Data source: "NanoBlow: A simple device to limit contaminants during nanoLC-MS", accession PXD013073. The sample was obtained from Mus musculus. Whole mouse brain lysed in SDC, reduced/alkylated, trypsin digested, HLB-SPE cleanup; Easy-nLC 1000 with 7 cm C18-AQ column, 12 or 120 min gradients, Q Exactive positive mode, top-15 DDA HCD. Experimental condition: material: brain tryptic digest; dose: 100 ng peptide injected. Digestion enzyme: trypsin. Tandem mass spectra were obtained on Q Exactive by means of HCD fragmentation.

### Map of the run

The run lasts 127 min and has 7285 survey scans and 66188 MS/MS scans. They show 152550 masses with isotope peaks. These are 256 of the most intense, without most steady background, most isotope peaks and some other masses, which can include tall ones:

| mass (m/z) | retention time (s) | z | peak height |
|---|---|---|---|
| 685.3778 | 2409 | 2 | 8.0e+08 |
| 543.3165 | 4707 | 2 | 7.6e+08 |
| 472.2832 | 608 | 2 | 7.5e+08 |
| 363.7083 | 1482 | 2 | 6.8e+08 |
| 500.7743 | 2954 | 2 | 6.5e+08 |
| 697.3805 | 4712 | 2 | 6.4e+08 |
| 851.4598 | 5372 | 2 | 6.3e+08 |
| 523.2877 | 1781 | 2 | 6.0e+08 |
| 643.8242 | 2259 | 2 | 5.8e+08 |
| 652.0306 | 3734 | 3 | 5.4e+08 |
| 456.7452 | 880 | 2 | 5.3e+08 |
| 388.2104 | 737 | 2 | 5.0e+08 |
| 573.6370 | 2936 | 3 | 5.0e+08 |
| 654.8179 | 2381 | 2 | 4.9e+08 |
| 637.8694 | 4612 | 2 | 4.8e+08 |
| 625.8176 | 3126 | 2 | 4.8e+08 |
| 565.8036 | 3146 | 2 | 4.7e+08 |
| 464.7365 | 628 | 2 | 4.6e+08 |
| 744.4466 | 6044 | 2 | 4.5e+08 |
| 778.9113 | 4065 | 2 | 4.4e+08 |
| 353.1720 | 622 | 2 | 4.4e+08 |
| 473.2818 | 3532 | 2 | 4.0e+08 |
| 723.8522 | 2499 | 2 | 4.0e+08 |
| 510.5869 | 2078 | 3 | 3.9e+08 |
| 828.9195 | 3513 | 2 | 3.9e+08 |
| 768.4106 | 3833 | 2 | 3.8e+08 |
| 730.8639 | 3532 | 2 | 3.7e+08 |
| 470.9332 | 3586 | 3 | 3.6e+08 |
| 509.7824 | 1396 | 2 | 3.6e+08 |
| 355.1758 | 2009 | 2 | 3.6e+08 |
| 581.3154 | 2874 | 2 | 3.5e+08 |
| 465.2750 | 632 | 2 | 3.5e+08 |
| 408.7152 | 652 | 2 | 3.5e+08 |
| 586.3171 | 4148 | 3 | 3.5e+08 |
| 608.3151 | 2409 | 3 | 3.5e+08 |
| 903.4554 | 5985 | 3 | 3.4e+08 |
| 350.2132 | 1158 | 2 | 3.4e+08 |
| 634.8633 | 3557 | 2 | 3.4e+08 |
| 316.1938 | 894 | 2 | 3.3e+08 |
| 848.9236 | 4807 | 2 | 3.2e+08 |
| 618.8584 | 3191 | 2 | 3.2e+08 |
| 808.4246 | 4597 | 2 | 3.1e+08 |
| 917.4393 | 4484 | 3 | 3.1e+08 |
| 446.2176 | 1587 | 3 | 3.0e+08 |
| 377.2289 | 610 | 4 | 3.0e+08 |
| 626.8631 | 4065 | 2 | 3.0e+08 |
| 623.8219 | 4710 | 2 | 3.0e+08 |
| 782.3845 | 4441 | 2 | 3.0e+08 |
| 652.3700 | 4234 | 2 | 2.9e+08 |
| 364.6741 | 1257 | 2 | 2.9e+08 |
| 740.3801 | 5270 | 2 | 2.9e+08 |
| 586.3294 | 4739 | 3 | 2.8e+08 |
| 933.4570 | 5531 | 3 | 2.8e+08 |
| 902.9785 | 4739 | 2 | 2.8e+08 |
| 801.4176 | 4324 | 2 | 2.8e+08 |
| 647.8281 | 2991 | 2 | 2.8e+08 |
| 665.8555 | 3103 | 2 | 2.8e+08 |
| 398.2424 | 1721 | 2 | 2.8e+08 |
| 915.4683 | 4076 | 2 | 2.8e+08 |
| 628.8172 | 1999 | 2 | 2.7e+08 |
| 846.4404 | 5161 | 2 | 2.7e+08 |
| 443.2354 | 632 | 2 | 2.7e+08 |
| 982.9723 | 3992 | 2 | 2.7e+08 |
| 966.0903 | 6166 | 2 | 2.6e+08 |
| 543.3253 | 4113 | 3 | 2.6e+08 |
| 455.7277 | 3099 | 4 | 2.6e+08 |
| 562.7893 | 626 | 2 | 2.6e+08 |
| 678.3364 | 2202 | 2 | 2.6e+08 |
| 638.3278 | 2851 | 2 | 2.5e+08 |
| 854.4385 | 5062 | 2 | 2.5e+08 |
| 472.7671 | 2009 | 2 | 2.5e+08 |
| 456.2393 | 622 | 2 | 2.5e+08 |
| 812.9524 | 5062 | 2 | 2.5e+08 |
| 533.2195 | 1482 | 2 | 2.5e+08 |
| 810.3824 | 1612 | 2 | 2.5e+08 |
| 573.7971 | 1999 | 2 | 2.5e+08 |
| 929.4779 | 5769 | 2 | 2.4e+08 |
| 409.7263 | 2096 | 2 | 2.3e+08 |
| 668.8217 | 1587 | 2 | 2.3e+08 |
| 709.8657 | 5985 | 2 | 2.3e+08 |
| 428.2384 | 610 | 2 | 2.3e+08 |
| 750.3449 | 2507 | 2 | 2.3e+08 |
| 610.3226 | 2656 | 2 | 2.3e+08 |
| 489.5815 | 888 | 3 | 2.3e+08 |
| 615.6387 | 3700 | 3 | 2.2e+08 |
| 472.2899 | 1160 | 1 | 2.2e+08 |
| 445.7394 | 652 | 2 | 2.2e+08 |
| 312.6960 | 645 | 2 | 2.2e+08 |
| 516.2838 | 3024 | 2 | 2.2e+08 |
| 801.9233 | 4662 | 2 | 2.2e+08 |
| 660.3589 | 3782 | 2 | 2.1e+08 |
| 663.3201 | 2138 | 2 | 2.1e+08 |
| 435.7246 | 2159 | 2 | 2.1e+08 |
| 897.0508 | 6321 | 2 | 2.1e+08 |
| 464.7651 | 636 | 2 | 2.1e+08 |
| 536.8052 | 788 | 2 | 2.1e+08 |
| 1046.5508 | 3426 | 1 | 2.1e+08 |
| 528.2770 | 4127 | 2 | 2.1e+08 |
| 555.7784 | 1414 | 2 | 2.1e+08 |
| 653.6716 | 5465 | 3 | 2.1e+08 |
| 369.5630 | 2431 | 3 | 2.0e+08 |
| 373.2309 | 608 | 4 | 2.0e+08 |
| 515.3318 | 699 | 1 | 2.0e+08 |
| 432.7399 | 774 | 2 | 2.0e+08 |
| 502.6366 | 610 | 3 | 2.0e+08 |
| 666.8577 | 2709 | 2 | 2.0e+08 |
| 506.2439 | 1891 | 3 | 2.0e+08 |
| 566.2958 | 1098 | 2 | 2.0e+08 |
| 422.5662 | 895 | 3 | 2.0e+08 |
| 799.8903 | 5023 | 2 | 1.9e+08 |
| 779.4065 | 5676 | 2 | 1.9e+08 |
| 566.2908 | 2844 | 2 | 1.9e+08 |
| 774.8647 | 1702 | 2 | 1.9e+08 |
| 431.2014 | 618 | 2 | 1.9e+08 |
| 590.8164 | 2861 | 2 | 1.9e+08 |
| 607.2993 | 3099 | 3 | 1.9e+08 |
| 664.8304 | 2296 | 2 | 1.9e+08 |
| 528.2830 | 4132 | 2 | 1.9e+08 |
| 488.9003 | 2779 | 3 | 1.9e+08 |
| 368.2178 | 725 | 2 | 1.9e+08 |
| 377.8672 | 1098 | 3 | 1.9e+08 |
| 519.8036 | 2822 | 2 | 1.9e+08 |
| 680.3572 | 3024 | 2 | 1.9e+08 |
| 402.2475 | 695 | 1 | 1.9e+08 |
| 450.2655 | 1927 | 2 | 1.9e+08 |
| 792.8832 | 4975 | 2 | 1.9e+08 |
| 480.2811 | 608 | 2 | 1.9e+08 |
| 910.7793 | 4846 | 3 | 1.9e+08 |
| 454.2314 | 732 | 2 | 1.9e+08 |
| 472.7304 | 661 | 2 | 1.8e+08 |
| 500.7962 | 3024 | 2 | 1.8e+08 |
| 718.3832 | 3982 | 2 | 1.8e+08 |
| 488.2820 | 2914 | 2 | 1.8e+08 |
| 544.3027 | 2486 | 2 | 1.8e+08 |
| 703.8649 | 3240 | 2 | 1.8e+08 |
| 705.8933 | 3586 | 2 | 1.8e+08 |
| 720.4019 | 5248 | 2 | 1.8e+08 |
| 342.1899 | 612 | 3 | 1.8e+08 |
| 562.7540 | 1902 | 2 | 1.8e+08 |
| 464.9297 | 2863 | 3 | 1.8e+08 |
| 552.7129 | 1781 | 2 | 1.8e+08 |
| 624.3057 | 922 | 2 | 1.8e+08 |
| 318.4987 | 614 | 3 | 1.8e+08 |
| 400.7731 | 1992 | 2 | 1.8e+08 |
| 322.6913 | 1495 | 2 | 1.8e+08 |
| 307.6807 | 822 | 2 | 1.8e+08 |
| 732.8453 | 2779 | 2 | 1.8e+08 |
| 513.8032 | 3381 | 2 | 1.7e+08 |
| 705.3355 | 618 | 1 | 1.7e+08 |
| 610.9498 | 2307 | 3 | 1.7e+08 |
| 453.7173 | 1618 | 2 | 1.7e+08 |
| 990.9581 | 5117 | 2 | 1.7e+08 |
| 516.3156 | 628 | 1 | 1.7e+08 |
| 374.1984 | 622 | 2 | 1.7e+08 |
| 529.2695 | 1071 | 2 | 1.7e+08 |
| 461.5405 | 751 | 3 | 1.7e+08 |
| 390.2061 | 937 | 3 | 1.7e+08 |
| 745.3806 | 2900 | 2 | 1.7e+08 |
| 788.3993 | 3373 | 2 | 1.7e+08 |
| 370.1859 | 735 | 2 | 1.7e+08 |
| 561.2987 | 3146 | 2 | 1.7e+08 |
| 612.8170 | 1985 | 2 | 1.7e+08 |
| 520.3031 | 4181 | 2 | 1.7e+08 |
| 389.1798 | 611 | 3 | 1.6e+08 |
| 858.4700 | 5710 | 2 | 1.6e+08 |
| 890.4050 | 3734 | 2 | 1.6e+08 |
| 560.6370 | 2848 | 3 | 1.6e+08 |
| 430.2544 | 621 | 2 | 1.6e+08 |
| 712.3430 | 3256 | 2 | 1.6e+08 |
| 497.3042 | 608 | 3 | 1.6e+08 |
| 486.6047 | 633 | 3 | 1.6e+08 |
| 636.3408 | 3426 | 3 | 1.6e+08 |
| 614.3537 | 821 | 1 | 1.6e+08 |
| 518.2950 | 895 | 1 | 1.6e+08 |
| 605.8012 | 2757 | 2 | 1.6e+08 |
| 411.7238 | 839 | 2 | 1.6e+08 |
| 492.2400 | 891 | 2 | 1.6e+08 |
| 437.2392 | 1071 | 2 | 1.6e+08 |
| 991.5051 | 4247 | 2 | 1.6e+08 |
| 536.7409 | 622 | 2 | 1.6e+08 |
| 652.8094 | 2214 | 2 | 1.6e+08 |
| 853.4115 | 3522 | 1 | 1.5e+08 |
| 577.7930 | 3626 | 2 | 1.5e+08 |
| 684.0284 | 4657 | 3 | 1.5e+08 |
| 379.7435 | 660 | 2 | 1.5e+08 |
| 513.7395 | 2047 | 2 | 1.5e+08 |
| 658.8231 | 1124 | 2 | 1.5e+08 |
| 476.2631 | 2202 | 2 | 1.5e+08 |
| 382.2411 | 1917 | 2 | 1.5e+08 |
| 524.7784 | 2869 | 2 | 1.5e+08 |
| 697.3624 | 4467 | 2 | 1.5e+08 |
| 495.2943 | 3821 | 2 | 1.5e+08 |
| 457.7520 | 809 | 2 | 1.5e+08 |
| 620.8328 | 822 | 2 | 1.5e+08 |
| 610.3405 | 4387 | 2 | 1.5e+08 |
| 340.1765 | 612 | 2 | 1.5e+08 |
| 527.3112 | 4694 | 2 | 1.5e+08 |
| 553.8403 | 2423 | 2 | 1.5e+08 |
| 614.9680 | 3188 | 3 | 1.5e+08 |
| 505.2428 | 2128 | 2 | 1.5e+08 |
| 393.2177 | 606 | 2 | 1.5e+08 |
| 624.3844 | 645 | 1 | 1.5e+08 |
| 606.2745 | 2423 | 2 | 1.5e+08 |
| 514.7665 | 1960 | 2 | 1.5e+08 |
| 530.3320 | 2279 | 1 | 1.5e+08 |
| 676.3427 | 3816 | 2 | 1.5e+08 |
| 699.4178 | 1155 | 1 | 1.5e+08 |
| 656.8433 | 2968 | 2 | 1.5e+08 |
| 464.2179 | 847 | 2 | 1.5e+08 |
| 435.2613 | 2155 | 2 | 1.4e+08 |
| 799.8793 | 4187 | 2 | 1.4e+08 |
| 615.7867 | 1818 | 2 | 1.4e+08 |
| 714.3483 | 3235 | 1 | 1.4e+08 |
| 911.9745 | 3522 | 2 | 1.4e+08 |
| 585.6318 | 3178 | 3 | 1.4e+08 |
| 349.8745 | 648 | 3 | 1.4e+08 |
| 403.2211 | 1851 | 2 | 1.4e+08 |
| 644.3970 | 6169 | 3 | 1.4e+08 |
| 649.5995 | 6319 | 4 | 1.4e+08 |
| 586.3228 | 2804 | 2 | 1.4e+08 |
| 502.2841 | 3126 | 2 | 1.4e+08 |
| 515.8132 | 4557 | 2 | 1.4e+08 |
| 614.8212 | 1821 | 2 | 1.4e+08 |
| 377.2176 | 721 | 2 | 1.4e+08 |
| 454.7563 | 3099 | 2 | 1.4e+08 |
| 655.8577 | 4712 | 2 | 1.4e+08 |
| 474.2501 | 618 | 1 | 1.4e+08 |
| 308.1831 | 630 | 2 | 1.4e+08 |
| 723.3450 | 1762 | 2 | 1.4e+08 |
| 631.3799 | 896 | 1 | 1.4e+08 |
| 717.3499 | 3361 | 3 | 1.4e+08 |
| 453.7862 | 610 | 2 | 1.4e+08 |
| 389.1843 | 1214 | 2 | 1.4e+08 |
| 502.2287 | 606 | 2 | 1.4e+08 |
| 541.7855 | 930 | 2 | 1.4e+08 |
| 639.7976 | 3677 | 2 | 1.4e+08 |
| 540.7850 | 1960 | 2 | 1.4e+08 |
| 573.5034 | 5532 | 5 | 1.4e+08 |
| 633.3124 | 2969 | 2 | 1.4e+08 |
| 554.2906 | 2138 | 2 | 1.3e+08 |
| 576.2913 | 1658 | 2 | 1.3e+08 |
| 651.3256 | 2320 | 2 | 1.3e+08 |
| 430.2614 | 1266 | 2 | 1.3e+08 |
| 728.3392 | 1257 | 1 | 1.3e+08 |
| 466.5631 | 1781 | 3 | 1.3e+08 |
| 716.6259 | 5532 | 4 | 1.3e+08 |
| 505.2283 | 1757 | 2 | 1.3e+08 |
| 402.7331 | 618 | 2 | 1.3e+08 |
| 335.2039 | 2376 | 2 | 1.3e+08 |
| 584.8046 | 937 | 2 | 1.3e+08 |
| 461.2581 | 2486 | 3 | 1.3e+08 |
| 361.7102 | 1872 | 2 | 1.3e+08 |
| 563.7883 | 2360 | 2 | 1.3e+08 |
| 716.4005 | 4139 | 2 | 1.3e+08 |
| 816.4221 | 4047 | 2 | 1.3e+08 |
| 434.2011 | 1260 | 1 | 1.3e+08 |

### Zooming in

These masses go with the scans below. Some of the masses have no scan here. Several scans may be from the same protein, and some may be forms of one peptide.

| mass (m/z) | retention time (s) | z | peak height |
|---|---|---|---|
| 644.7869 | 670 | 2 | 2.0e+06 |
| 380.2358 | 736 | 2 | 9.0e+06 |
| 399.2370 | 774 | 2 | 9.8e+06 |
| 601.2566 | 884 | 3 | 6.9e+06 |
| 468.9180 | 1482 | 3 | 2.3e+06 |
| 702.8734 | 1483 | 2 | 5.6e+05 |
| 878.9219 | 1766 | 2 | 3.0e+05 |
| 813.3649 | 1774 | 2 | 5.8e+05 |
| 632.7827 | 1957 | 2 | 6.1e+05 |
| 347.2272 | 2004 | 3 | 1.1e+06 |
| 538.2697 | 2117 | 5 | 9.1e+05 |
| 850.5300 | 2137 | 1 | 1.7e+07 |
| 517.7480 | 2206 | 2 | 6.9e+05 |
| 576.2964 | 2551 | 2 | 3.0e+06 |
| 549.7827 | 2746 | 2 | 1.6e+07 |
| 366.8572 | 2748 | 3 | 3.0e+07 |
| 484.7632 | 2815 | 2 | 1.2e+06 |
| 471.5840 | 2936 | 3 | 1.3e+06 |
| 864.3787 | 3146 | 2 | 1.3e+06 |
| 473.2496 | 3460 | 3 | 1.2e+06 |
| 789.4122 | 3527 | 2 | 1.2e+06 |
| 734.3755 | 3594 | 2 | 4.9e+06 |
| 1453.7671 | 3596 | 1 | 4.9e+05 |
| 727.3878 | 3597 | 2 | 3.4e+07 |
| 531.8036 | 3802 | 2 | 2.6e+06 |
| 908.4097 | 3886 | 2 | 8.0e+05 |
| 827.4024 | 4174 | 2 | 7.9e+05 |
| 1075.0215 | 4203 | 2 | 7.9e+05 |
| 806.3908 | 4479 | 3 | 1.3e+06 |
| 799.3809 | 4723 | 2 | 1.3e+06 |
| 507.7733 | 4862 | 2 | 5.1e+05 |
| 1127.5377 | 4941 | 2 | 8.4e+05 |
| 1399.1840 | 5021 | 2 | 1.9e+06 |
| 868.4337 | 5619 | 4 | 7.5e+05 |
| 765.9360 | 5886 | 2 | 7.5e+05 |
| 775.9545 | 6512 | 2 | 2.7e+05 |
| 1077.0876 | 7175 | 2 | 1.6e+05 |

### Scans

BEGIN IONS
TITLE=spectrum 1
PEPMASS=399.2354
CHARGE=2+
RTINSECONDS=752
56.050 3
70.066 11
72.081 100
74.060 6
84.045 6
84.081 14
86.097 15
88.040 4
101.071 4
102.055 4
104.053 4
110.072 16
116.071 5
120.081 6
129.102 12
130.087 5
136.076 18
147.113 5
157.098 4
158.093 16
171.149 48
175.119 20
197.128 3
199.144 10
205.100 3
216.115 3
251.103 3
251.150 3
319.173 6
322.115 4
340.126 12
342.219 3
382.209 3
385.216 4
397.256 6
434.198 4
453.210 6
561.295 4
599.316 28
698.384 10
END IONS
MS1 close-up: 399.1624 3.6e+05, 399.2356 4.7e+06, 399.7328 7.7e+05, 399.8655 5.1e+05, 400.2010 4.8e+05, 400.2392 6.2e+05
ID: VVSDHLK
Probability: 90%
Protein: Protein phosphatase 1E (Ppm1e, Q80TL0)
Interpreted peaks: {"147.113": "y1+", "397.256": "y3+", "599.316": "y5+", "698.384": "y6+", "199.144": "b2+", "129.102": "y1-H2O+", "130.087": "y1-NH3+", "171.149": "a2+", "251.150": "int. HL", "322.115": "int. SDH-H2O", "340.126": "int. SDH", "453.210": "int. SDHL", "72.081": "V immonium", "84.081": "K-NH3 immonium", "86.097": "L/I immonium", "88.040": "D immonium", "110.072": "H immonium"}

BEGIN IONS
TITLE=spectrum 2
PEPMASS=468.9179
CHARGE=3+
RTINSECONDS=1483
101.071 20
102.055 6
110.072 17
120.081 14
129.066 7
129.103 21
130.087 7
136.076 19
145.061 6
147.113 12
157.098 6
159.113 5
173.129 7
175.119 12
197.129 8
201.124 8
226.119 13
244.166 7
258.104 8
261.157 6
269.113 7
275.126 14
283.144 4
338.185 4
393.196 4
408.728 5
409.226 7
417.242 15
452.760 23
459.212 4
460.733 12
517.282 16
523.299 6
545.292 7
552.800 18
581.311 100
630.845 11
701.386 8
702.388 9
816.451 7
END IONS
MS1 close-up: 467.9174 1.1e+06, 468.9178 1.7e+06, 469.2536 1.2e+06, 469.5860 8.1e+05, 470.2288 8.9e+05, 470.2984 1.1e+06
ID: GSVGAEAPGRPPGPR
Probability: 99%
Protein: MKIAA1232 protein (Dlg3, Q80TH1)
Interpreted peaks: {"175.119": "y1+", "523.299": "y5+", "417.242": "y8++", "452.760": "y9++", "517.282": "y10++", "552.800": "y11++", "581.311": "y12++", "630.845": "y13++", "145.061": "b2+", "816.451": "y8-NH3+", "408.728": "y8-NH3++", "226.119": "b3-H2O+", "283.144": "b4-H2O+", "101.071": "int. GA-CO", "129.066": "int. GA", "129.103": "int. VG-CO", "157.098": "int. VG", "102.055": "E immonium"}

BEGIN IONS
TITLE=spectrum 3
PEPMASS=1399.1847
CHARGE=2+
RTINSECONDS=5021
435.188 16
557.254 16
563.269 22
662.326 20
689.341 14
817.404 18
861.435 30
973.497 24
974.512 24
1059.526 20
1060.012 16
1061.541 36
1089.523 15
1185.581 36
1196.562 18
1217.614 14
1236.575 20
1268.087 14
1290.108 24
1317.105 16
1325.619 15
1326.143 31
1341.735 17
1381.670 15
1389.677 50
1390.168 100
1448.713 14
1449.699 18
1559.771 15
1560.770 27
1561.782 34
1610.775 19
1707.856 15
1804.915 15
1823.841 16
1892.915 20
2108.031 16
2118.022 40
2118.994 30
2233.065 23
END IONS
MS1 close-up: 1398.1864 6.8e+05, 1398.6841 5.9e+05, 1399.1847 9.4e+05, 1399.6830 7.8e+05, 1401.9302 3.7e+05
ID: TYSTINPTDGSVIC[Carbamidomethyl]QVSLAQVSDVDK
Probability: 90%
Protein: Cytosolic 10-formyltetrahydrofolate dehydrogenase (Aldh1l1, Q8R0Y6)
Interpreted peaks: {"563.269": "y5+", "662.326": "y6+", "861.435": "y8+", "974.512": "y9+", "1061.541": "y10+", "1448.713": "y13+", "1561.782": "y14+", "1804.915": "y17+", "2118.022": "y20+", "1059.526": "y20++", "1236.575": "b12+", "1823.841": "b17+", "435.188": "b4-H2O+", "2118.994": "b20-NH3+", "1390.168": "precursor-H2O++", "557.254": "int. PTDGSV"}

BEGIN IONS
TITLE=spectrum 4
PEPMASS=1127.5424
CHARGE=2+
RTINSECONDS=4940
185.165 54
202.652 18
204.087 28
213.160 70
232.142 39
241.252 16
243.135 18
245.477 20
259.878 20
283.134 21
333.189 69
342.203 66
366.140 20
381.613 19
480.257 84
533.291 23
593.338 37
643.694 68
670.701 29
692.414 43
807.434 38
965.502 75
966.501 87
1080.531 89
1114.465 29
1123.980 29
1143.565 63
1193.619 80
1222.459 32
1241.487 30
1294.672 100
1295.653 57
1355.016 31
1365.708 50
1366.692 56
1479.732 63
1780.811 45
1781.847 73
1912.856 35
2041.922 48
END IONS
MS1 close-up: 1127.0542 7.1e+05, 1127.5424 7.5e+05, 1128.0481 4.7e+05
ID: IVEMGDENATLDGTDVLFTGR via the M+1 peak
Probability: 65%
Lower-ranked matches: IVEMGDEN[Deamidated]ATLDGTDVLFTGR, 15%; anything else, 20%
The 1 Da shift has two readings: isotope or deamidation.
Protein: Putative hydrolase DDAH2 (Ddah2, Q99LD8), if the peptide is right
Interpreted peaks, assuming the first: {"232.142": "y2+", "333.189": "y3+", "480.257": "y4+", "593.338": "y5+", "692.414": "y6+", "807.434": "y7+", "965.502": "y9+", "1080.531": "y10+", "1193.619": "y11+", "1294.672": "y12+", "1365.708": "y13+", "1479.732": "y14+", "1780.811": "y17+", "213.160": "b2+", "342.203": "b3+", "185.165": "a2+", "966.501": "y9+ M+1"}

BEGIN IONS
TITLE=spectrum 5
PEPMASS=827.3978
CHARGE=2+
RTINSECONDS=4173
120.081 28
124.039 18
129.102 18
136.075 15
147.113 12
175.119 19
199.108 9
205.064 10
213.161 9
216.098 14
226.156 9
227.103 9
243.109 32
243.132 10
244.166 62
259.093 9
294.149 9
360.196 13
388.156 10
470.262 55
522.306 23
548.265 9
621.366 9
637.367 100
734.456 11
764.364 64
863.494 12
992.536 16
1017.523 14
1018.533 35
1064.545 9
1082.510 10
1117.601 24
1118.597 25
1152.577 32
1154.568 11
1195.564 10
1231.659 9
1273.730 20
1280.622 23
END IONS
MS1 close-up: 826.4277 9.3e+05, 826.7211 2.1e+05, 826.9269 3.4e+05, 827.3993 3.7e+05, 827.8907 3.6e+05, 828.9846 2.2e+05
ID: GGQMQC[Carbamidomethyl]EELVAYLR
Probability: 99%
Protein: Integrin alpha-V (Itgav, P43406)
Interpreted peaks: {"175.119": "y1+", "522.306": "y4+", "621.366": "y5+", "734.456": "y6+", "863.494": "y7+", "992.536": "y8+", "1152.577": "y9+", "1280.622": "y10+", "243.109": "b3+", "136.075": "Y immonium"}

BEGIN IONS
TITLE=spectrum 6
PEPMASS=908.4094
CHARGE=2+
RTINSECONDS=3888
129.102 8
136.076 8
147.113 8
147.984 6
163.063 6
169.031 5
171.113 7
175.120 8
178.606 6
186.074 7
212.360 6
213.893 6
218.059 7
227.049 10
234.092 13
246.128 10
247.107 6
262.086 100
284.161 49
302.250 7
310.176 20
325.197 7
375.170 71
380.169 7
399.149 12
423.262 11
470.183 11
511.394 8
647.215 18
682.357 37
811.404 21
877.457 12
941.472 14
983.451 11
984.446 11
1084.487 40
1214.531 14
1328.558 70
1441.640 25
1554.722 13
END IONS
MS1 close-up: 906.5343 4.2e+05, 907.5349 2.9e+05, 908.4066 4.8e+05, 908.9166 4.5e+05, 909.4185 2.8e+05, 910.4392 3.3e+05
ID: TC[Carbamidomethyl]LLN[Deamidated]ETGDEPFQYK
Probability: 50%
Lower-ranked matches: anything else, 50%
Protein: Glutamine synthetase (Glul, P15105), if the peptide is right
Interpreted peaks: {"147.113": "y1+", "310.176": "y2+", "682.357": "y5+", "811.404": "y6+", "983.451": "y8+", "1084.487": "y9+", "1328.558": "y11+", "1441.640": "y12+", "1554.722": "y13+", "262.086": "b2+", "375.170": "b3+", "129.102": "y1-H2O+", "234.092": "a2+", "399.149": "int. GDEP", "136.076": "Y immonium", "984.446": "y8+ M+1"}

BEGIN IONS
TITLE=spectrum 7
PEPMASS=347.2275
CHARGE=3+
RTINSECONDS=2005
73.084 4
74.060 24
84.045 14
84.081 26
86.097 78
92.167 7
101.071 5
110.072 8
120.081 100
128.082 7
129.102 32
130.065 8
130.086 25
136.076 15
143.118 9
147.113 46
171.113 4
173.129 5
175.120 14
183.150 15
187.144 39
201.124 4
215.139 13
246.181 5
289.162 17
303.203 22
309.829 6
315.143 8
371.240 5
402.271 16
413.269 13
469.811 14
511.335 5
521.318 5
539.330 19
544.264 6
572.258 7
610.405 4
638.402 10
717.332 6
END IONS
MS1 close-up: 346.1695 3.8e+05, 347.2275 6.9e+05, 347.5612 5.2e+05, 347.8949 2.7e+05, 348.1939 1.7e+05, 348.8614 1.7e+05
ID: TLRPAVVGVK
Probability: 99%
Protein: Voltage-dependent calcium channel subunit alpha-2/delta-2 (Cacna2d2, Q6PHS9)
Interpreted peaks: {"147.113": "y1+", "74.060": "y1++", "246.181": "y2+", "303.203": "y3+", "402.271": "y4+", "413.269": "y8++", "469.811": "y9++", "215.139": "b2+", "371.240": "b3+", "539.330": "b5+", "638.402": "b6+", "129.102": "y1-H2O+", "130.086": "y1-NH3+", "521.318": "b5-H2O+", "187.144": "a2+", "511.335": "a5+", "610.405": "a6+", "143.118": "int. AV-CO", "171.113": "int. AV", "84.081": "K-NH3 immonium", "86.097": "L/I immonium"}

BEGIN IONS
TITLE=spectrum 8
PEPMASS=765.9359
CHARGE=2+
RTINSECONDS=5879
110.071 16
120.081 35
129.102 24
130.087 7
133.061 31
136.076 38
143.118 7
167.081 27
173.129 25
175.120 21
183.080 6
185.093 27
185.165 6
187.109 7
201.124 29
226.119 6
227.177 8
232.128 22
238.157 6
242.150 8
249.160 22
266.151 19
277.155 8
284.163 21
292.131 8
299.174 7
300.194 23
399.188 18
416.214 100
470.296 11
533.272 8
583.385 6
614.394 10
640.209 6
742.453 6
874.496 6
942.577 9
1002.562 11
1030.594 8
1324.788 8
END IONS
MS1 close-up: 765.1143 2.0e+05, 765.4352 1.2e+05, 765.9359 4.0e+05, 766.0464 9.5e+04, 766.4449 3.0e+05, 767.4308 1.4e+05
ID: SLVIGLQYAGIPSVN
Probability: 99%
Protein: Synapsin-1 (Syn1, O88935)
Interpreted peaks: {"133.061": "y1+", "232.128": "y2+", "416.214": "y4+", "201.124": "b2+", "300.194": "b3+", "470.296": "b5+", "583.385": "b6+", "874.496": "b8+", "1002.562": "b10+", "399.188": "y4-NH3+", "173.129": "a2+", "167.081": "int. PS-H2O", "185.093": "int. PS", "187.109": "int. SV", "242.150": "int. LQ", "266.151": "int. PSV-H2O", "284.163": "int. PSV", "292.131": "int. QY", "299.174": "int. GLQ", "136.076": "Y immonium"}

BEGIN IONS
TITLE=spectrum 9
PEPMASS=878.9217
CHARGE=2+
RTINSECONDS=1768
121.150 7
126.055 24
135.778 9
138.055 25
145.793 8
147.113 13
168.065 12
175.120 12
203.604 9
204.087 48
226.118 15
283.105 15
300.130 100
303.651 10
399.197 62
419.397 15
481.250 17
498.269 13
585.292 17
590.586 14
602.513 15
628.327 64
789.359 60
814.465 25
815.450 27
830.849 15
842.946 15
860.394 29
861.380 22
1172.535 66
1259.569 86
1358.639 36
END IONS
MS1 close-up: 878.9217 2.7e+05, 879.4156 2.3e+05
ID: NGQVVSPQSAPAC[Carbamidomethyl]AENK
Probability: 90%
Protein: a variant or close relative of Sodium-driven chloride bicarbonate exchanger (Slc4a10, Q5DTL9)
Interpreted peaks: {"147.113": "y1+", "789.359": "y7+", "860.394": "y8+", "1172.535": "y11+", "1259.569": "y12+", "1358.639": "y13+", "300.130": "b3+", "399.197": "b4+", "498.269": "b5+", "585.292": "b6+", "283.105": "b3-NH3+", "226.118": "int. PQ"}

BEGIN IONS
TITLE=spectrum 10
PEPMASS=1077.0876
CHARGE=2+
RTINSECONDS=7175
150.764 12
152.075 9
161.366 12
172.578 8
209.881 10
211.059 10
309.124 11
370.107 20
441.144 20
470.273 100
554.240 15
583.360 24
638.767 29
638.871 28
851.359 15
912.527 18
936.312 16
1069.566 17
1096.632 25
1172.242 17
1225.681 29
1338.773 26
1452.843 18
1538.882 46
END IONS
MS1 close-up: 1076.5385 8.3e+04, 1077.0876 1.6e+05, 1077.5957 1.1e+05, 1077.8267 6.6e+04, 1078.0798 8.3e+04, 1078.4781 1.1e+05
ID: EGNASGVSLLEALDTILPPTR
Probability: 90%
Protein: Elongation factor 1-alpha 2 (Eef1a2, P62631)
Interpreted peaks: {"470.273": "y4+", "583.360": "y5+", "912.527": "y8+", "1096.632": "y10+", "1225.681": "y11+", "1338.773": "y12+", "1538.882": "y14+"}

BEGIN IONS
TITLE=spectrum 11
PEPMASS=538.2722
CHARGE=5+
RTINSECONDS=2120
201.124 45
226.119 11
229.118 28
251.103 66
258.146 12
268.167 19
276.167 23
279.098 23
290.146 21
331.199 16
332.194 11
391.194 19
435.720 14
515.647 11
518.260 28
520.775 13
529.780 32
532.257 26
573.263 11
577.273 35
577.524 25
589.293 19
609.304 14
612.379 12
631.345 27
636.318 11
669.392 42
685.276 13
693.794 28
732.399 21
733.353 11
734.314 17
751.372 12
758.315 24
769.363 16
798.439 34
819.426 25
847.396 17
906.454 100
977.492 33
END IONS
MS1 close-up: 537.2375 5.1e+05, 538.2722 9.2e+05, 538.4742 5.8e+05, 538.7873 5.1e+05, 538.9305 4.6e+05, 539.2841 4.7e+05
ID: no peptide assigned

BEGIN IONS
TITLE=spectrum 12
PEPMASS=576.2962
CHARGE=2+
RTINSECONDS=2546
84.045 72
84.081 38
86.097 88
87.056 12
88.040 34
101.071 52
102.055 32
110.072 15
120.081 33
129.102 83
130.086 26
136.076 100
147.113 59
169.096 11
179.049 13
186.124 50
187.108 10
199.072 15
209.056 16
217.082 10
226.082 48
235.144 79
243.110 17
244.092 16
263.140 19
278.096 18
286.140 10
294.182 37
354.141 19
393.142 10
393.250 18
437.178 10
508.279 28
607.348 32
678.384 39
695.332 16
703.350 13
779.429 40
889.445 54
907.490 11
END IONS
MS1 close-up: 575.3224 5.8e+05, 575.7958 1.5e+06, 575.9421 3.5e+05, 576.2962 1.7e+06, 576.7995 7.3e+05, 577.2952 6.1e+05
ID: ENQTAVDVFK via the M+1 peak
Probability: 90%
Protein: GTP-binding protein Rheb (Rheb, Q921J2)
Interpreted peaks: {"147.113": "y1+", "294.182": "y2+", "393.250": "y3+", "508.279": "y4+", "607.348": "y5+", "678.384": "y6+", "779.429": "y7+", "907.490": "y8+", "244.092": "b2+", "129.102": "y1-H2O+", "130.086": "y1-NH3+", "226.082": "b2-H2O+", "354.141": "b3-H2O+", "102.055": "a1+", "286.140": "int. AVD", "84.045": "E-H2O immonium", "84.081": "K-NH3 immonium", "87.056": "N immonium", "88.040": "D immonium", "101.071": "Q immonium", "120.081": "F immonium"}

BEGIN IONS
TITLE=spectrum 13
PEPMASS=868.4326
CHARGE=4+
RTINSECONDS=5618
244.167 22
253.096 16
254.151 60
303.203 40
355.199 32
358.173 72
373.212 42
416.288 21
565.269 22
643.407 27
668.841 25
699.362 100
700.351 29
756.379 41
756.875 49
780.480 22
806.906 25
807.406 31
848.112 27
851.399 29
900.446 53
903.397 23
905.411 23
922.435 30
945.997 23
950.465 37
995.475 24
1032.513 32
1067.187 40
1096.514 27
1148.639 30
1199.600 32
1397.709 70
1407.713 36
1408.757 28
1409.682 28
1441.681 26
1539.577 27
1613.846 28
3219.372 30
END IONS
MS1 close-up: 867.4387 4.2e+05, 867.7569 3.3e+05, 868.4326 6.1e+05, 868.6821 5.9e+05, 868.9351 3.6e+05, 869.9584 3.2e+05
ID: GTITLELLDHNEAYTWTNPTC[Carbamidomethyl]C[Carbamidomethyl]VHNIIVGK via the M+1 peak
Probability: 90%
Protein: Oxysterol-binding protein-related protein 1 (Osbpl1a, Q91XL9)
Interpreted peaks: {"303.203": "y3+", "416.288": "y4+", "643.407": "y6+", "780.480": "y7+", "1199.600": "y10+", "1397.709": "y12+", "699.362": "y12++", "756.379": "y13++", "806.906": "y14++", "950.465": "y16++", "995.475": "y25+++", "373.212": "b4+", "668.841": "b12++", "1407.713": "b13+", "254.151": "b3-H2O+", "355.199": "b4-H2O+", "244.167": "a3+", "253.096": "int. DH", "756.875": "y13++ M+1", "807.406": "y14++ M+1"}

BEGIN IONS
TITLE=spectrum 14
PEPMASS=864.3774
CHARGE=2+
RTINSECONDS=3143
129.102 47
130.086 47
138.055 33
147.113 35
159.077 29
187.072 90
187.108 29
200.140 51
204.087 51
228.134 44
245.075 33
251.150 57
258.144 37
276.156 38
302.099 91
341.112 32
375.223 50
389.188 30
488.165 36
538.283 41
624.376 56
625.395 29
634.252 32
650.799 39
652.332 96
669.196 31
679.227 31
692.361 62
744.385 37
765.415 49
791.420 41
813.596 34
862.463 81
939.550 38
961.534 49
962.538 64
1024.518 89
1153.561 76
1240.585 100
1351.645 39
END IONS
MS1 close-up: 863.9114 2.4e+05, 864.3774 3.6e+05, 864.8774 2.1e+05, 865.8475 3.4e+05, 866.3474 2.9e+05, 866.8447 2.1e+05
ID: GEDGESEC[Carbamidomethyl]VINYVEK
Probability: 99%
Protein: Cytosolic 10-formyltetrahydrofolate dehydrogenase (Aldh1l1, Q8R0Y6)
Interpreted peaks: {"147.113": "y1+", "276.156": "y2+", "375.223": "y3+", "538.283": "y4+", "652.332": "y5+", "765.415": "y6+", "1024.518": "y8+", "1153.561": "y9+", "1240.585": "y10+", "187.072": "b2+", "302.099": "b3+", "488.165": "b5+", "129.102": "y1-H2O+", "130.086": "y1-NH3+", "258.144": "y2-H2O+", "341.112": "b4-H2O+", "159.077": "a2+", "200.140": "int. IN-CO", "228.134": "int. IN"}

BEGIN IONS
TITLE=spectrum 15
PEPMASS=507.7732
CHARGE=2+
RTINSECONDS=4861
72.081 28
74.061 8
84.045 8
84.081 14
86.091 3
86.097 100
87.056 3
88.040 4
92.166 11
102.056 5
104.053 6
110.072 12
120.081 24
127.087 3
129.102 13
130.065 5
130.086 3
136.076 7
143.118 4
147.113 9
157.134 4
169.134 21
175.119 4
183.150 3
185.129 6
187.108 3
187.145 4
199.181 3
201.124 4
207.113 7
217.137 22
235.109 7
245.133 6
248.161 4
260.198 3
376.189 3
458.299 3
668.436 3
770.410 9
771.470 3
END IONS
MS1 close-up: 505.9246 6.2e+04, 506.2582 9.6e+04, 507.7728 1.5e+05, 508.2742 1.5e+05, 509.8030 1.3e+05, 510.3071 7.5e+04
ID: LMDFLFTK
Probability: 90%
Protein: Sodium-driven chloride bicarbonate exchanger (Slc4a10, Q5DTL9)
Interpreted peaks: {"147.113": "y1+", "248.161": "y2+", "770.410": "y6+", "245.133": "b2+", "129.102": "y1-H2O+", "130.086": "y1-NH3+", "217.137": "a2+", "376.189": "int. DFL", "74.061": "T immonium", "84.081": "K-NH3 immonium", "86.097": "L/I immonium", "88.040": "D immonium", "104.053": "M immonium", "120.081": "F immonium"}

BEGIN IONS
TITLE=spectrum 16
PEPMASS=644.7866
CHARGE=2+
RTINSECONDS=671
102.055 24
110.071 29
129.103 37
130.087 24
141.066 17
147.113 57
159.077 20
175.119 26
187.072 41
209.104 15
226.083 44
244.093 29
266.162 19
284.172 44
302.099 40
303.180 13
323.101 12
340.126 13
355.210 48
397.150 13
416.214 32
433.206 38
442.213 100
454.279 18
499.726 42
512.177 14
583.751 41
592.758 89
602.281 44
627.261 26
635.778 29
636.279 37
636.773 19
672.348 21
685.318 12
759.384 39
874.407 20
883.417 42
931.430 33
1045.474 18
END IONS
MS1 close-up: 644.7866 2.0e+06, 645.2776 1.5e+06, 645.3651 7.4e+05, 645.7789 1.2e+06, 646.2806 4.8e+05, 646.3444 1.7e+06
ID: ENNGDSSMVAHK
Probability: 99%
Protein: Protein phosphatase 1E (Ppm1e, Q80TL0)
Interpreted peaks: {"147.113": "y1+", "284.172": "y2+", "355.210": "y3+", "454.279": "y4+", "672.348": "y6+", "759.384": "y7+", "874.407": "y8+", "931.430": "y9+", "1045.474": "y10+", "244.093": "b2+", "129.103": "y1-H2O+", "130.087": "y1-NH3+", "266.162": "y2-H2O+", "226.083": "b2-H2O+", "340.126": "b3-H2O+", "397.150": "b4-H2O+", "512.177": "b5-H2O+", "102.055": "a1+", "635.778": "precursor-H2O++", "209.104": "int. AH", "110.071": "H immonium", "636.279": "precursor-H2O++ M+1"}

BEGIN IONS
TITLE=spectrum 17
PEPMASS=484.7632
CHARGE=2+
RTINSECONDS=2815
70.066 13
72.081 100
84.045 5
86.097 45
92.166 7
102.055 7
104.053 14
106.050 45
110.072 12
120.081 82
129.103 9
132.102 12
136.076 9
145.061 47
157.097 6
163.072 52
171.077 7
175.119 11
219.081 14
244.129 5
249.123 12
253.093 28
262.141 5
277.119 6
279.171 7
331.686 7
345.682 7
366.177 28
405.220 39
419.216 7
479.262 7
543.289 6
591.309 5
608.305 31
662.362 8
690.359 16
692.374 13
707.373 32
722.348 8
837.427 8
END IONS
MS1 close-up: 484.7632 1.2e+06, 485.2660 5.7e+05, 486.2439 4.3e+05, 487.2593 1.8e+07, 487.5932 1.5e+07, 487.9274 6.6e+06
ID: DHIIEVVGS
Probability: 99%
Protein: Synapsin-1 (Syn1, O88935)
Interpreted peaks: {"106.050": "y1+", "163.072": "y2+", "262.141": "y3+", "253.093": "b2+", "366.177": "b3+", "479.262": "b4+", "608.305": "b5+", "707.373": "b6+", "145.061": "y2-H2O+", "244.129": "y3-H2O+", "129.103": "int. VG-CO", "157.097": "int. VG", "72.081": "V immonium", "84.045": "E-H2O immonium", "86.097": "L/I immonium", "102.055": "E immonium", "110.072": "H immonium"}

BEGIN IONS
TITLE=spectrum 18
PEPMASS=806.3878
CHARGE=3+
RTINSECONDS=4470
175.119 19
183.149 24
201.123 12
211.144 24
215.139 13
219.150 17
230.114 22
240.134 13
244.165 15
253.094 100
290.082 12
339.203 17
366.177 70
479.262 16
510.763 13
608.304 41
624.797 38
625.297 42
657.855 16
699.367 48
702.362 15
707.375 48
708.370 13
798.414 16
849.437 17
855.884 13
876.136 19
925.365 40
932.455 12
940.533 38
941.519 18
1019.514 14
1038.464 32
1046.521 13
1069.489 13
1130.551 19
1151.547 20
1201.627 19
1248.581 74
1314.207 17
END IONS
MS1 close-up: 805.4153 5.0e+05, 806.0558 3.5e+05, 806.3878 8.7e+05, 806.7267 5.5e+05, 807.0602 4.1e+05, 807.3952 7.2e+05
ID: no peptide assigned

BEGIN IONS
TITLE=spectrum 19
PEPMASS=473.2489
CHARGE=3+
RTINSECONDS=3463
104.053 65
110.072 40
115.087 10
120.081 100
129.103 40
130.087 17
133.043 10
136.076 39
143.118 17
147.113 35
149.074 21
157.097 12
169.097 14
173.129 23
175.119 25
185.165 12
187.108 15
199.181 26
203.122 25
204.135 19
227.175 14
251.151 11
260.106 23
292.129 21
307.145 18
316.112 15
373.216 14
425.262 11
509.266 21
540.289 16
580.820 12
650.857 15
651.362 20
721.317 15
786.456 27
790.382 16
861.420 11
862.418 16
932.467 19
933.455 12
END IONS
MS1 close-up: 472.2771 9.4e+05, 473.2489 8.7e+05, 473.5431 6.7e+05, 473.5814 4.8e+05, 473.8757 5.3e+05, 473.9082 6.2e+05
ID: MQLLAASYDLHR
Probability: 99%
Protein: Spectrin beta chain, erythrocytic (Sptb, P15508)
Interpreted peaks: {"175.119": "y1+", "425.262": "y3+", "540.289": "y4+", "790.382": "y6+", "861.420": "y7+", "932.467": "y8+", "260.106": "b2+", "104.053": "M immonium", "110.072": "H immonium", "136.076": "Y immonium"}

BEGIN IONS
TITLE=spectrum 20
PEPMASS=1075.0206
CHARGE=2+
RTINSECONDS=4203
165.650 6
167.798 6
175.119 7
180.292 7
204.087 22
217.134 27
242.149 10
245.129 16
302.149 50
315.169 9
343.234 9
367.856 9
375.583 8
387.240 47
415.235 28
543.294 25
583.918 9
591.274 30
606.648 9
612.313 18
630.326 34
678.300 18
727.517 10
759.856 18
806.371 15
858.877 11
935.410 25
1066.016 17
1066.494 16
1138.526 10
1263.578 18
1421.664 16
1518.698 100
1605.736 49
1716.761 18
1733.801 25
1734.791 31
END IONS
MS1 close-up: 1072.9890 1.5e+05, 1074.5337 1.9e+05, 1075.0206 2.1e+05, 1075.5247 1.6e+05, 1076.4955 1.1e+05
ID: PFGIQSPGTSQIEQSPMMGR via the M+1 peak
Probability: 90%
Protein: Synaptopodin (Synpo, Q8CC35)
Interpreted peaks: {"175.119": "y1+", "591.274": "y5+", "678.300": "y6+", "806.371": "y7+", "935.410": "y8+", "1263.578": "y11+", "1421.664": "y13+", "1518.698": "y14+", "759.856": "y14++", "1605.736": "y15+", "1733.801": "y16+", "245.129": "b2+", "302.149": "b3+", "415.235": "b4+", "543.294": "b5+", "630.326": "b6+", "1716.761": "y16-NH3+", "612.313": "b6-H2O+", "217.134": "a2+", "387.240": "a4+", "242.149": "int. IQ", "1734.791": "y16+ M+1"}

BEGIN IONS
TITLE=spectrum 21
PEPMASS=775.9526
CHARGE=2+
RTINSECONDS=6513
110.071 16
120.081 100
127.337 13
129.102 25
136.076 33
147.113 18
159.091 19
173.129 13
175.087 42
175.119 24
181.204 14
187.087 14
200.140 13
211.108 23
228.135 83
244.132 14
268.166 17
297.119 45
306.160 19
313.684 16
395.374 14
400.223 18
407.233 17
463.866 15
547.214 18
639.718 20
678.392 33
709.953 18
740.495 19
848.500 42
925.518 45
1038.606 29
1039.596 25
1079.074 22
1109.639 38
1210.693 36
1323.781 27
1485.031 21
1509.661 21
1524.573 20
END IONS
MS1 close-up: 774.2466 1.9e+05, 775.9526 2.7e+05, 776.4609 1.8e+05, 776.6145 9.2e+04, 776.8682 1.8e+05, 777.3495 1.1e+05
ID: LNLTALGGFLYQLK
Probability: 90%
Protein: Brefeldin A-inhibited guanine nucleotide-exchange protein 3 (Arfgef3, Q3UGY8)
Interpreted peaks: {"147.113": "y1+", "925.518": "y8+", "1038.606": "y9+", "1109.639": "y10+", "1210.693": "y11+", "1323.781": "y12+", "228.135": "b2+", "129.102": "y1-H2O+", "211.108": "b2-NH3+", "200.140": "a2+", "400.223": "int. NLTA", "120.081": "F immonium", "136.076": "Y immonium"}

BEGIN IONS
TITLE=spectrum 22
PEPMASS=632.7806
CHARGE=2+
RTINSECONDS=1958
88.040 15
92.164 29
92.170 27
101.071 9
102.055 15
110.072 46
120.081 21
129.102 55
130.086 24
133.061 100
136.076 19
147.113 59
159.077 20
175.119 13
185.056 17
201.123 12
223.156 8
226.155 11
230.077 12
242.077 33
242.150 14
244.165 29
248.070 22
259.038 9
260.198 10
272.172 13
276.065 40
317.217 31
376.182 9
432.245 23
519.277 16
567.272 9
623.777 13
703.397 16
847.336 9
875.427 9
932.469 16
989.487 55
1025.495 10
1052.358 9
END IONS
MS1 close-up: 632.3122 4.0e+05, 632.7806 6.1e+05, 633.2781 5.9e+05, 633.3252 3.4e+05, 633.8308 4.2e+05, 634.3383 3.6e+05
ID: DC[Carbamidomethyl]GGGDALSN[Deamidated]GIK
Probability: 99%
Protein: Oxysterol-binding protein-related protein 1 (Osbpl1a, Q91XL9)
Interpreted peaks: {"147.113": "y1+", "260.198": "y2+", "317.217": "y3+", "432.245": "y4+", "519.277": "y5+", "703.397": "y7+", "932.469": "y10+", "989.487": "y11+", "276.065": "b2+", "129.102": "y1-H2O+", "130.086": "y1-NH3+", "88.040": "a1+", "248.070": "a2+", "623.777": "precursor-H2O++", "230.077": "int. GGD"}

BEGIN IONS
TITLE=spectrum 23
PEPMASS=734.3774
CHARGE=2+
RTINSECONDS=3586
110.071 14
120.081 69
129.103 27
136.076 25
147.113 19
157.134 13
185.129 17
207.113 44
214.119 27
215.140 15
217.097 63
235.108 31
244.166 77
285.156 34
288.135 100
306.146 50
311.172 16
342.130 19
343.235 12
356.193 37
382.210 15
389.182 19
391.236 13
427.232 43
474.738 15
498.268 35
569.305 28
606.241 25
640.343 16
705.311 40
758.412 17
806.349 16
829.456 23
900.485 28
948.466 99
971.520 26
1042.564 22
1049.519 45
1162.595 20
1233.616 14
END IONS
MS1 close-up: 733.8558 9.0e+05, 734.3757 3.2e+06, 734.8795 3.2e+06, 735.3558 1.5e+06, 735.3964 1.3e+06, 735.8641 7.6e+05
ID: FSALTPDETYVPK
Probability: 99%
Protein: Albumin (ALB, P02769, Bos taurus), a common contaminant
Interpreted peaks: {"147.113": "y1+", "244.166": "y2+", "343.235": "y3+", "948.466": "y8+", "474.738": "y8++", "1049.519": "y9+", "1162.595": "y10+", "235.108": "b2+", "306.146": "b3+", "129.103": "y1-H2O+", "217.097": "b2-H2O+", "288.135": "b3-H2O+", "207.113": "a2+", "157.134": "int. AL-CO", "185.129": "int. AL", "215.140": "int. LT", "342.130": "int. PDE", "606.241": "int. PDETY", "705.311": "int. PDETYV", "120.081": "F immonium", "136.076": "Y immonium"}

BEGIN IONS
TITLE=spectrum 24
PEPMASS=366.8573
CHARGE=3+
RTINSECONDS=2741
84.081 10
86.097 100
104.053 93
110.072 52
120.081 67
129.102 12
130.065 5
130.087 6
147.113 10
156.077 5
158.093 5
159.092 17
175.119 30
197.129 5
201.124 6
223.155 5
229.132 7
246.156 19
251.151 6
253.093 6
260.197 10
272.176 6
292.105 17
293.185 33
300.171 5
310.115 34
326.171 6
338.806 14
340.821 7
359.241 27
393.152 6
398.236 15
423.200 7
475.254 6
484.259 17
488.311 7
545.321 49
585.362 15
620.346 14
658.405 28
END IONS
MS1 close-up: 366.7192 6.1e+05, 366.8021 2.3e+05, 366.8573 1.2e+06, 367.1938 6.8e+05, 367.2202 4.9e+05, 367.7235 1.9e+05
ID: MGDHLWIAR
Probability: 99%
Protein: Glutamine synthetase (Glul, P15105)
Interpreted peaks: {"175.119": "y1+", "246.156": "y2+", "359.241": "y3+", "545.321": "y4+", "658.405": "y5+", "398.236": "y6++", "484.259": "y8++", "158.093": "y1-NH3+", "229.132": "y2-NH3+", "475.254": "y8-H2O++", "223.155": "int. HL-CO", "251.151": "int. HL", "253.093": "int. DH", "272.176": "int. LW-CO", "300.171": "int. LW", "310.115": "int. GDH", "423.200": "int. GDHL", "86.097": "L/I immonium", "104.053": "M immonium", "110.072": "H immonium", "159.092": "W immonium"}

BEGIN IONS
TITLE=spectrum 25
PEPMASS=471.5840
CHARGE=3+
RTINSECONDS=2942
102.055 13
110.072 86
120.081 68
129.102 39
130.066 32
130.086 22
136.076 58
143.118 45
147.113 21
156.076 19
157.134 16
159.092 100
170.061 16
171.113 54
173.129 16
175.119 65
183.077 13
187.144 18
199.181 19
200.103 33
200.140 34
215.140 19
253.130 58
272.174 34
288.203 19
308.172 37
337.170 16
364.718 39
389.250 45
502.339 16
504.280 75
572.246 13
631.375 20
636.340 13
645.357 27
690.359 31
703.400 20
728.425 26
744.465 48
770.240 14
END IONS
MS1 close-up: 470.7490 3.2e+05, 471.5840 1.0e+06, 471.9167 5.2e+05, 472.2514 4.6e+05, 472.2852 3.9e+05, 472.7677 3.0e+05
ID: LGHLQSSWDTLR
Probability: 99%
Protein: Spectrin beta chain, erythrocytic (Sptb, P15508)
Interpreted peaks: {"175.119": "y1+", "288.203": "y2+", "389.250": "y3+", "504.280": "y4+", "690.359": "y5+", "171.113": "b2+", "308.172": "b3+", "636.340": "b6+", "337.170": "y5-NH3++", "143.118": "a2+", "187.144": "int. TL-CO", "215.140": "int. TL", "110.072": "H immonium", "159.092": "W immonium"}

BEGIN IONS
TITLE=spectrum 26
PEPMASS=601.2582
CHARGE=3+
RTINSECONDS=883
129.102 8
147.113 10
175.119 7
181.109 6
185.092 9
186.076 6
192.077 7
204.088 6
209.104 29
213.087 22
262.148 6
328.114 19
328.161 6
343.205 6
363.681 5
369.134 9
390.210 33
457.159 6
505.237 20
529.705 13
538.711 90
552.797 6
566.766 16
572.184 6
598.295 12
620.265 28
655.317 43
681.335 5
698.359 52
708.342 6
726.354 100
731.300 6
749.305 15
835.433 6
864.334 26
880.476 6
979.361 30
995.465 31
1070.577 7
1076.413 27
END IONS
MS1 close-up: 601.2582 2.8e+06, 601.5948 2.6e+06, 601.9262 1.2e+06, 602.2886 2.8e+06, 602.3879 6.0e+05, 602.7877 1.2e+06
ID: RPGATDGAPDDEDDGASR
Probability: 99%
Protein: Sodium/calcium exchanger 2 (Slc8a2, Q8K596)
Interpreted peaks: {"175.119": "y1+", "262.148": "y2+", "390.210": "y4+", "505.237": "y5+", "620.265": "y6+", "749.305": "y7+", "864.334": "y8+", "979.361": "y9+", "1076.413": "y10+", "538.711": "y10++", "598.295": "b6+", "655.317": "b7+", "328.161": "b7++", "726.354": "b8+", "363.681": "b8++", "731.300": "y7-H2O+", "529.705": "y10-H2O++", "708.342": "b8-H2O+", "698.359": "a8+", "185.092": "int. PD-CO", "213.087": "int. PD", "328.114": "int. PDD", "457.159": "int. PDDE", "572.184": "int. PDDED"}

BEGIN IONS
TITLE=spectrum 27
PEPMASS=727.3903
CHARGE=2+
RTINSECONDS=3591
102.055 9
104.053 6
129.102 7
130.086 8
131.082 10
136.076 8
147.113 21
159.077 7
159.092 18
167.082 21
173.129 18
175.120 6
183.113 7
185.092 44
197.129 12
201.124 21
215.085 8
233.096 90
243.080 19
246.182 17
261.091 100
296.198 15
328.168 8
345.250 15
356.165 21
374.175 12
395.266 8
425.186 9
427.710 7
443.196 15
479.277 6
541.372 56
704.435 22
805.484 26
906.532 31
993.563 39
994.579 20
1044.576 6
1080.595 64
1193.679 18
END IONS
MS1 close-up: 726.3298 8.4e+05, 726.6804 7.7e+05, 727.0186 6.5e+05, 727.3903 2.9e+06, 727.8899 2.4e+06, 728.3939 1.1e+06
ID: EMLSSTTYPVVVK
Probability: 99%
Protein: Synapsin-1 (Syn1, O88935)
Interpreted peaks: {"147.113": "y1+", "246.182": "y2+", "345.250": "y3+", "541.372": "y5+", "704.435": "y6+", "805.484": "y7+", "906.532": "y8+", "993.563": "y9+", "1080.595": "y10+", "1193.679": "y11+", "261.091": "b2+", "374.175": "b3+", "129.102": "y1-H2O+", "130.086": "y1-NH3+", "243.080": "b2-H2O+", "356.165": "b3-H2O+", "443.196": "b4-H2O+", "102.055": "a1+", "233.096": "a2+", "173.129": "int. LS-CO", "183.113": "int. LS-H2O", "197.129": "int. PV", "201.124": "int. LS", "296.198": "int. PVV", "395.266": "int. PVVV", "104.053": "M immonium", "136.076": "Y immonium"}

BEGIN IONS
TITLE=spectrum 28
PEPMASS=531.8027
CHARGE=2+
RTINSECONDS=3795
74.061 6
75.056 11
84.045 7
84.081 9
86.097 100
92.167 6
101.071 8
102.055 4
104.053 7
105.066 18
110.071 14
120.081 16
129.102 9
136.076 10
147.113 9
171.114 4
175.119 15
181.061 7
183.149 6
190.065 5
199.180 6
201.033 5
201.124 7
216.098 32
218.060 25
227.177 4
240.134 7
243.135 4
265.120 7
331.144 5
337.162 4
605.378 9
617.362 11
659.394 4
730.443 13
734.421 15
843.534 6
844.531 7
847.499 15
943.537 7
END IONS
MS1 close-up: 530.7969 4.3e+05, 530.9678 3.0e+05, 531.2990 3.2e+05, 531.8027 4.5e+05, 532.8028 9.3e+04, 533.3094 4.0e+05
ID: SQLEAVFLR
Probability: 99%
Protein: 5'-3' exonuclease PLD3 (Pld3, O35405)
Interpreted peaks: {"175.119": "y1+", "605.378": "y5+", "734.421": "y6+", "847.499": "y7+", "216.098": "b2+", "171.114": "int. AV", "243.135": "int. LE", "84.045": "E-H2O immonium", "86.097": "L/I immonium", "101.071": "Q immonium", "102.055": "E immonium", "120.081": "F immonium"}

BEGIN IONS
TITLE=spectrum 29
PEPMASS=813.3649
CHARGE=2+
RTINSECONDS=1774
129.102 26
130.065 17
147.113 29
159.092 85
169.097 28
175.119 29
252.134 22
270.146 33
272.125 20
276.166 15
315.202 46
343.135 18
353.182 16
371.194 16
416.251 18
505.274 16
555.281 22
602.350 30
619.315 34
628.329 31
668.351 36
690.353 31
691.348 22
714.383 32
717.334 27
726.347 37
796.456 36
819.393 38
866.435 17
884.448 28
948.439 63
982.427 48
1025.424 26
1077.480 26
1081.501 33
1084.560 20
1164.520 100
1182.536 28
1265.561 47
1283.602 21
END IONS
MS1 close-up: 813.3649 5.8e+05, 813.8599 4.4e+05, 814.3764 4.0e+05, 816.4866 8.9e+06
ID: SSWTSEEEANSAATR
Probability: 99%
Protein: Huntingtin (Htt, P42859)
Interpreted peaks: {"175.119": "y1+", "276.166": "y2+", "505.274": "y5+", "619.315": "y6+", "690.353": "y7+", "819.393": "y8+", "948.439": "y9+", "1077.480": "y10+", "1164.520": "y11+", "1265.561": "y12+", "159.092": "W immonium"}

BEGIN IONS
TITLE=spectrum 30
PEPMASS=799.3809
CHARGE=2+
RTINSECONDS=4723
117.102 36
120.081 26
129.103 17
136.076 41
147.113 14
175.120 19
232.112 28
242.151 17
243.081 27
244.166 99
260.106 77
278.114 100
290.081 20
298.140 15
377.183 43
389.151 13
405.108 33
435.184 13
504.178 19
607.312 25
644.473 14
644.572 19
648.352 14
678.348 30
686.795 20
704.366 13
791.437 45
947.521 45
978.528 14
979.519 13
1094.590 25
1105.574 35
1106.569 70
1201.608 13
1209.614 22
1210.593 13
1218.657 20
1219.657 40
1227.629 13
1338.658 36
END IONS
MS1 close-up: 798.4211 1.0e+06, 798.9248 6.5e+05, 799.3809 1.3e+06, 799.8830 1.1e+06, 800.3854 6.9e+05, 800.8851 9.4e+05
ID: no confident match

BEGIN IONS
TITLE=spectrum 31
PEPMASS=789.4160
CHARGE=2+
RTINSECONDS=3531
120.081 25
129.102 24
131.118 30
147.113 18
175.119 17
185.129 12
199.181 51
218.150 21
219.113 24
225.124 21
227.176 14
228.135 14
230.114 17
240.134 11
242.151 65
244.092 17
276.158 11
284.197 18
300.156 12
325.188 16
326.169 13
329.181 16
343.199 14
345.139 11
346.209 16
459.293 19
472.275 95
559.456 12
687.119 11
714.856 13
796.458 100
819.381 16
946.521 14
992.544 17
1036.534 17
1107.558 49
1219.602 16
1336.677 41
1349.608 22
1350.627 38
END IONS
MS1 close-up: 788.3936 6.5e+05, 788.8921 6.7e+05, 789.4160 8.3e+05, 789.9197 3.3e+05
ID: LQTQDGSEFLLQAK
Probability: 99%
Protein: Spectrin beta chain (Sptbn4, E9PX29)
Interpreted peaks: {"147.113": "y1+", "218.150": "y2+", "346.209": "y3+", "459.293": "y4+", "992.544": "y9+", "1336.677": "y12+", "242.151": "b2+", "343.199": "b3+", "129.102": "y1-H2O+", "329.181": "y3-NH3+", "225.124": "b2-NH3+", "325.188": "b3-H2O+", "326.169": "b3-NH3+", "345.139": "int. TQD", "120.081": "F immonium"}

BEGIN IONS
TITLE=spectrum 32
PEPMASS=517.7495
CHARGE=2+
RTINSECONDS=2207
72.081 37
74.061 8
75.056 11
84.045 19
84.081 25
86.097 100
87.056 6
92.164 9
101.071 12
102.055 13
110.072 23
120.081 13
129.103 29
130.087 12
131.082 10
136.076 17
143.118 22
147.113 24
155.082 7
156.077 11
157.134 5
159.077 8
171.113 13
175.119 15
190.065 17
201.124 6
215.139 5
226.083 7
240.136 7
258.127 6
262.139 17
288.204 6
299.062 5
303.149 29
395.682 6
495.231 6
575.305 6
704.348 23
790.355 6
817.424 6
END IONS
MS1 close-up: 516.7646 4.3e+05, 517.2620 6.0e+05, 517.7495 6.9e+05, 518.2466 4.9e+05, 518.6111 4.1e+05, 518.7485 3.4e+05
ID: [Carbamidomethyl]-C[Carbamidomethyl]IEEAIDK
Probability: 90%
Protein: Glutamine synthetase (Glul, P15105)
Interpreted peaks: {"147.113": "y1+", "262.139": "y2+", "575.305": "y5+", "704.348": "y6+", "817.424": "y7+", "129.103": "y1-H2O+", "130.087": "y1-NH3+", "190.065": "a1+", "303.149": "a2+", "84.045": "E-H2O immonium", "84.081": "K-NH3 immonium", "86.097": "L/I immonium", "102.055": "E immonium"}

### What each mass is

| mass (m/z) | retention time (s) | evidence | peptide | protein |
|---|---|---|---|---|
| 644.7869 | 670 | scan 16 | ENNGDSSMVAHK | Ppm1e |
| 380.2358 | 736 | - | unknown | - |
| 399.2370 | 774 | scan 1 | VVSDHLK | Ppm1e |
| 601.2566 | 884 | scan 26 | RPGATDGAPDDEDDGASR | Slc8a2 |
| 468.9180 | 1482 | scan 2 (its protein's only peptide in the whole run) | GSVGAEAPGRPPGPR | Dlg3 (rests on one peptide) |
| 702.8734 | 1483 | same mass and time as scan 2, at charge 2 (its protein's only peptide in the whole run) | GSVGAEAPGRPPGPR | Dlg3 (rests on one peptide) |
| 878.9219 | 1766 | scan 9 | NGQVVSPQSAPAC[Carbamidomethyl]AENK | a variant or close relative of Slc4a10 |
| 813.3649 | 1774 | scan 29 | SSWTSEEEANSAATR | Htt |
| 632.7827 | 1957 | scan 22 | DC[Carbamidomethyl]GGGDALSN[Deamidated]GIK | Osbpl1a |
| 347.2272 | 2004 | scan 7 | TLRPAVVGVK | Cacna2d2 |
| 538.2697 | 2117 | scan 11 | unknown | - |
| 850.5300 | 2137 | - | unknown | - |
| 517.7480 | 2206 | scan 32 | [Carbamidomethyl]-C[Carbamidomethyl]IEEAIDK | Glul |
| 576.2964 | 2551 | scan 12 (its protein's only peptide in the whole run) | ENQTAVDVFK via the M+1 peak | Rheb (rests on one peptide) |
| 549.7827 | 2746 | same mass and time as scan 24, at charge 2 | MGDHLWIAR | Glul |
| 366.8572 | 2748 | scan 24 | MGDHLWIAR | Glul |
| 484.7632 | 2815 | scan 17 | DHIIEVVGS | Syn1 |
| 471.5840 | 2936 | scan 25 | LGHLQSSWDTLR | Sptb |
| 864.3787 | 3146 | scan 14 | GEDGESEC[Carbamidomethyl]VINYVEK | Aldh1l1 |
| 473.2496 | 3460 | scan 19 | MQLLAASYDLHR | Sptb |
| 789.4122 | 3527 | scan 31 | LQTQDGSEFLLQAK | Sptbn4 |
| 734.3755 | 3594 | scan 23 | FSALTPDETYVPK | ALB of Bos taurus, a contaminant |
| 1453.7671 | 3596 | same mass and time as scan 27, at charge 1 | EMLSSTTYPVVVK | Syn1 |
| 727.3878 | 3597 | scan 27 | EMLSSTTYPVVVK | Syn1 |
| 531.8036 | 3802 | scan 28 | SQLEAVFLR | Pld3 |
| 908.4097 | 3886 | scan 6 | TC[Carbamidomethyl]LLN[Deamidated]ETGDEPFQYK (uncertain) | Glul, if the peptide is right |
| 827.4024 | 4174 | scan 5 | GGQMQC[Carbamidomethyl]EELVAYLR | Itgav |
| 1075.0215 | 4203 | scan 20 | PFGIQSPGTSQIEQSPMMGR via the M+1 peak | Synpo |
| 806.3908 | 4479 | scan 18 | unknown | - |
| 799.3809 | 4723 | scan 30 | unknown | - |
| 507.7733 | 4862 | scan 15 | LMDFLFTK | Slc4a10 |
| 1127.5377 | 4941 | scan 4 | IVEMGDENATLDGTDVLFTGR via the M+1 peak (uncertain) | Ddah2, if the peptide is right |
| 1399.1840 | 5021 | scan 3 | TYSTINPTDGSVIC[Carbamidomethyl]QVSLAQVSDVDK | Aldh1l1 |
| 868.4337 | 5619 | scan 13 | GTITLELLDHNEAYTWTNPTC[Carbamidomethyl]C[Carbamidomethyl]VHNIIVGK via the M+1 peak | Osbpl1a |
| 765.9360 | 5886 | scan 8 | SLVIGLQYAGIPSVN | Syn1 |
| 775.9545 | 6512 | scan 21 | LNLTALGGFLYQLK | Arfgef3 |
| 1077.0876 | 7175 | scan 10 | EGNASGVSLLEALDTILPPTR | Eef1a2 |

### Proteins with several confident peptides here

- Scans 1 and 16: 2 peptides of Protein phosphatase 1E (Ppm1e, Q80TL0). These scans cover residues 446-464 of its 749 residues.
- Scans 3 and 14: 2 peptides of Cytosolic 10-formyltetrahydrofolate dehydrogenase (Aldh1l1, Q8R0Y6). These scans cover residues 397-411 and 438-463 of its 902 residues.
- Scans 8, 17 and 27: 3 peptides of Synapsin-1 (Syn1, O88935). These scans cover residues 200-214, 257-269 and 382-390 of its 706 residues.
- Scans 9 and 15: 2 peptides of Sodium-driven chloride bicarbonate exchanger (Slc4a10, Q5DTL9) or of its close relatives.
- Scans 13 and 22: 2 peptides of Oxysterol-binding protein-related protein 1 (Osbpl1a, Q91XL9). These scans cover residues 519-531 and 690-719 of its 950 residues.
- Scans 19 and 25: 2 peptides of Spectrin beta chain, erythrocytic (Sptb, P15508). These scans cover residues 1551-1562 and 1781-1792 of its 2128 residues.
- Scans 24 and 32: 2 peptides of Glutamine synthetase (Glul, P15105). These scans cover residues 214-222 and 269-276 of its 373 residues. Scan 6 may belong here too.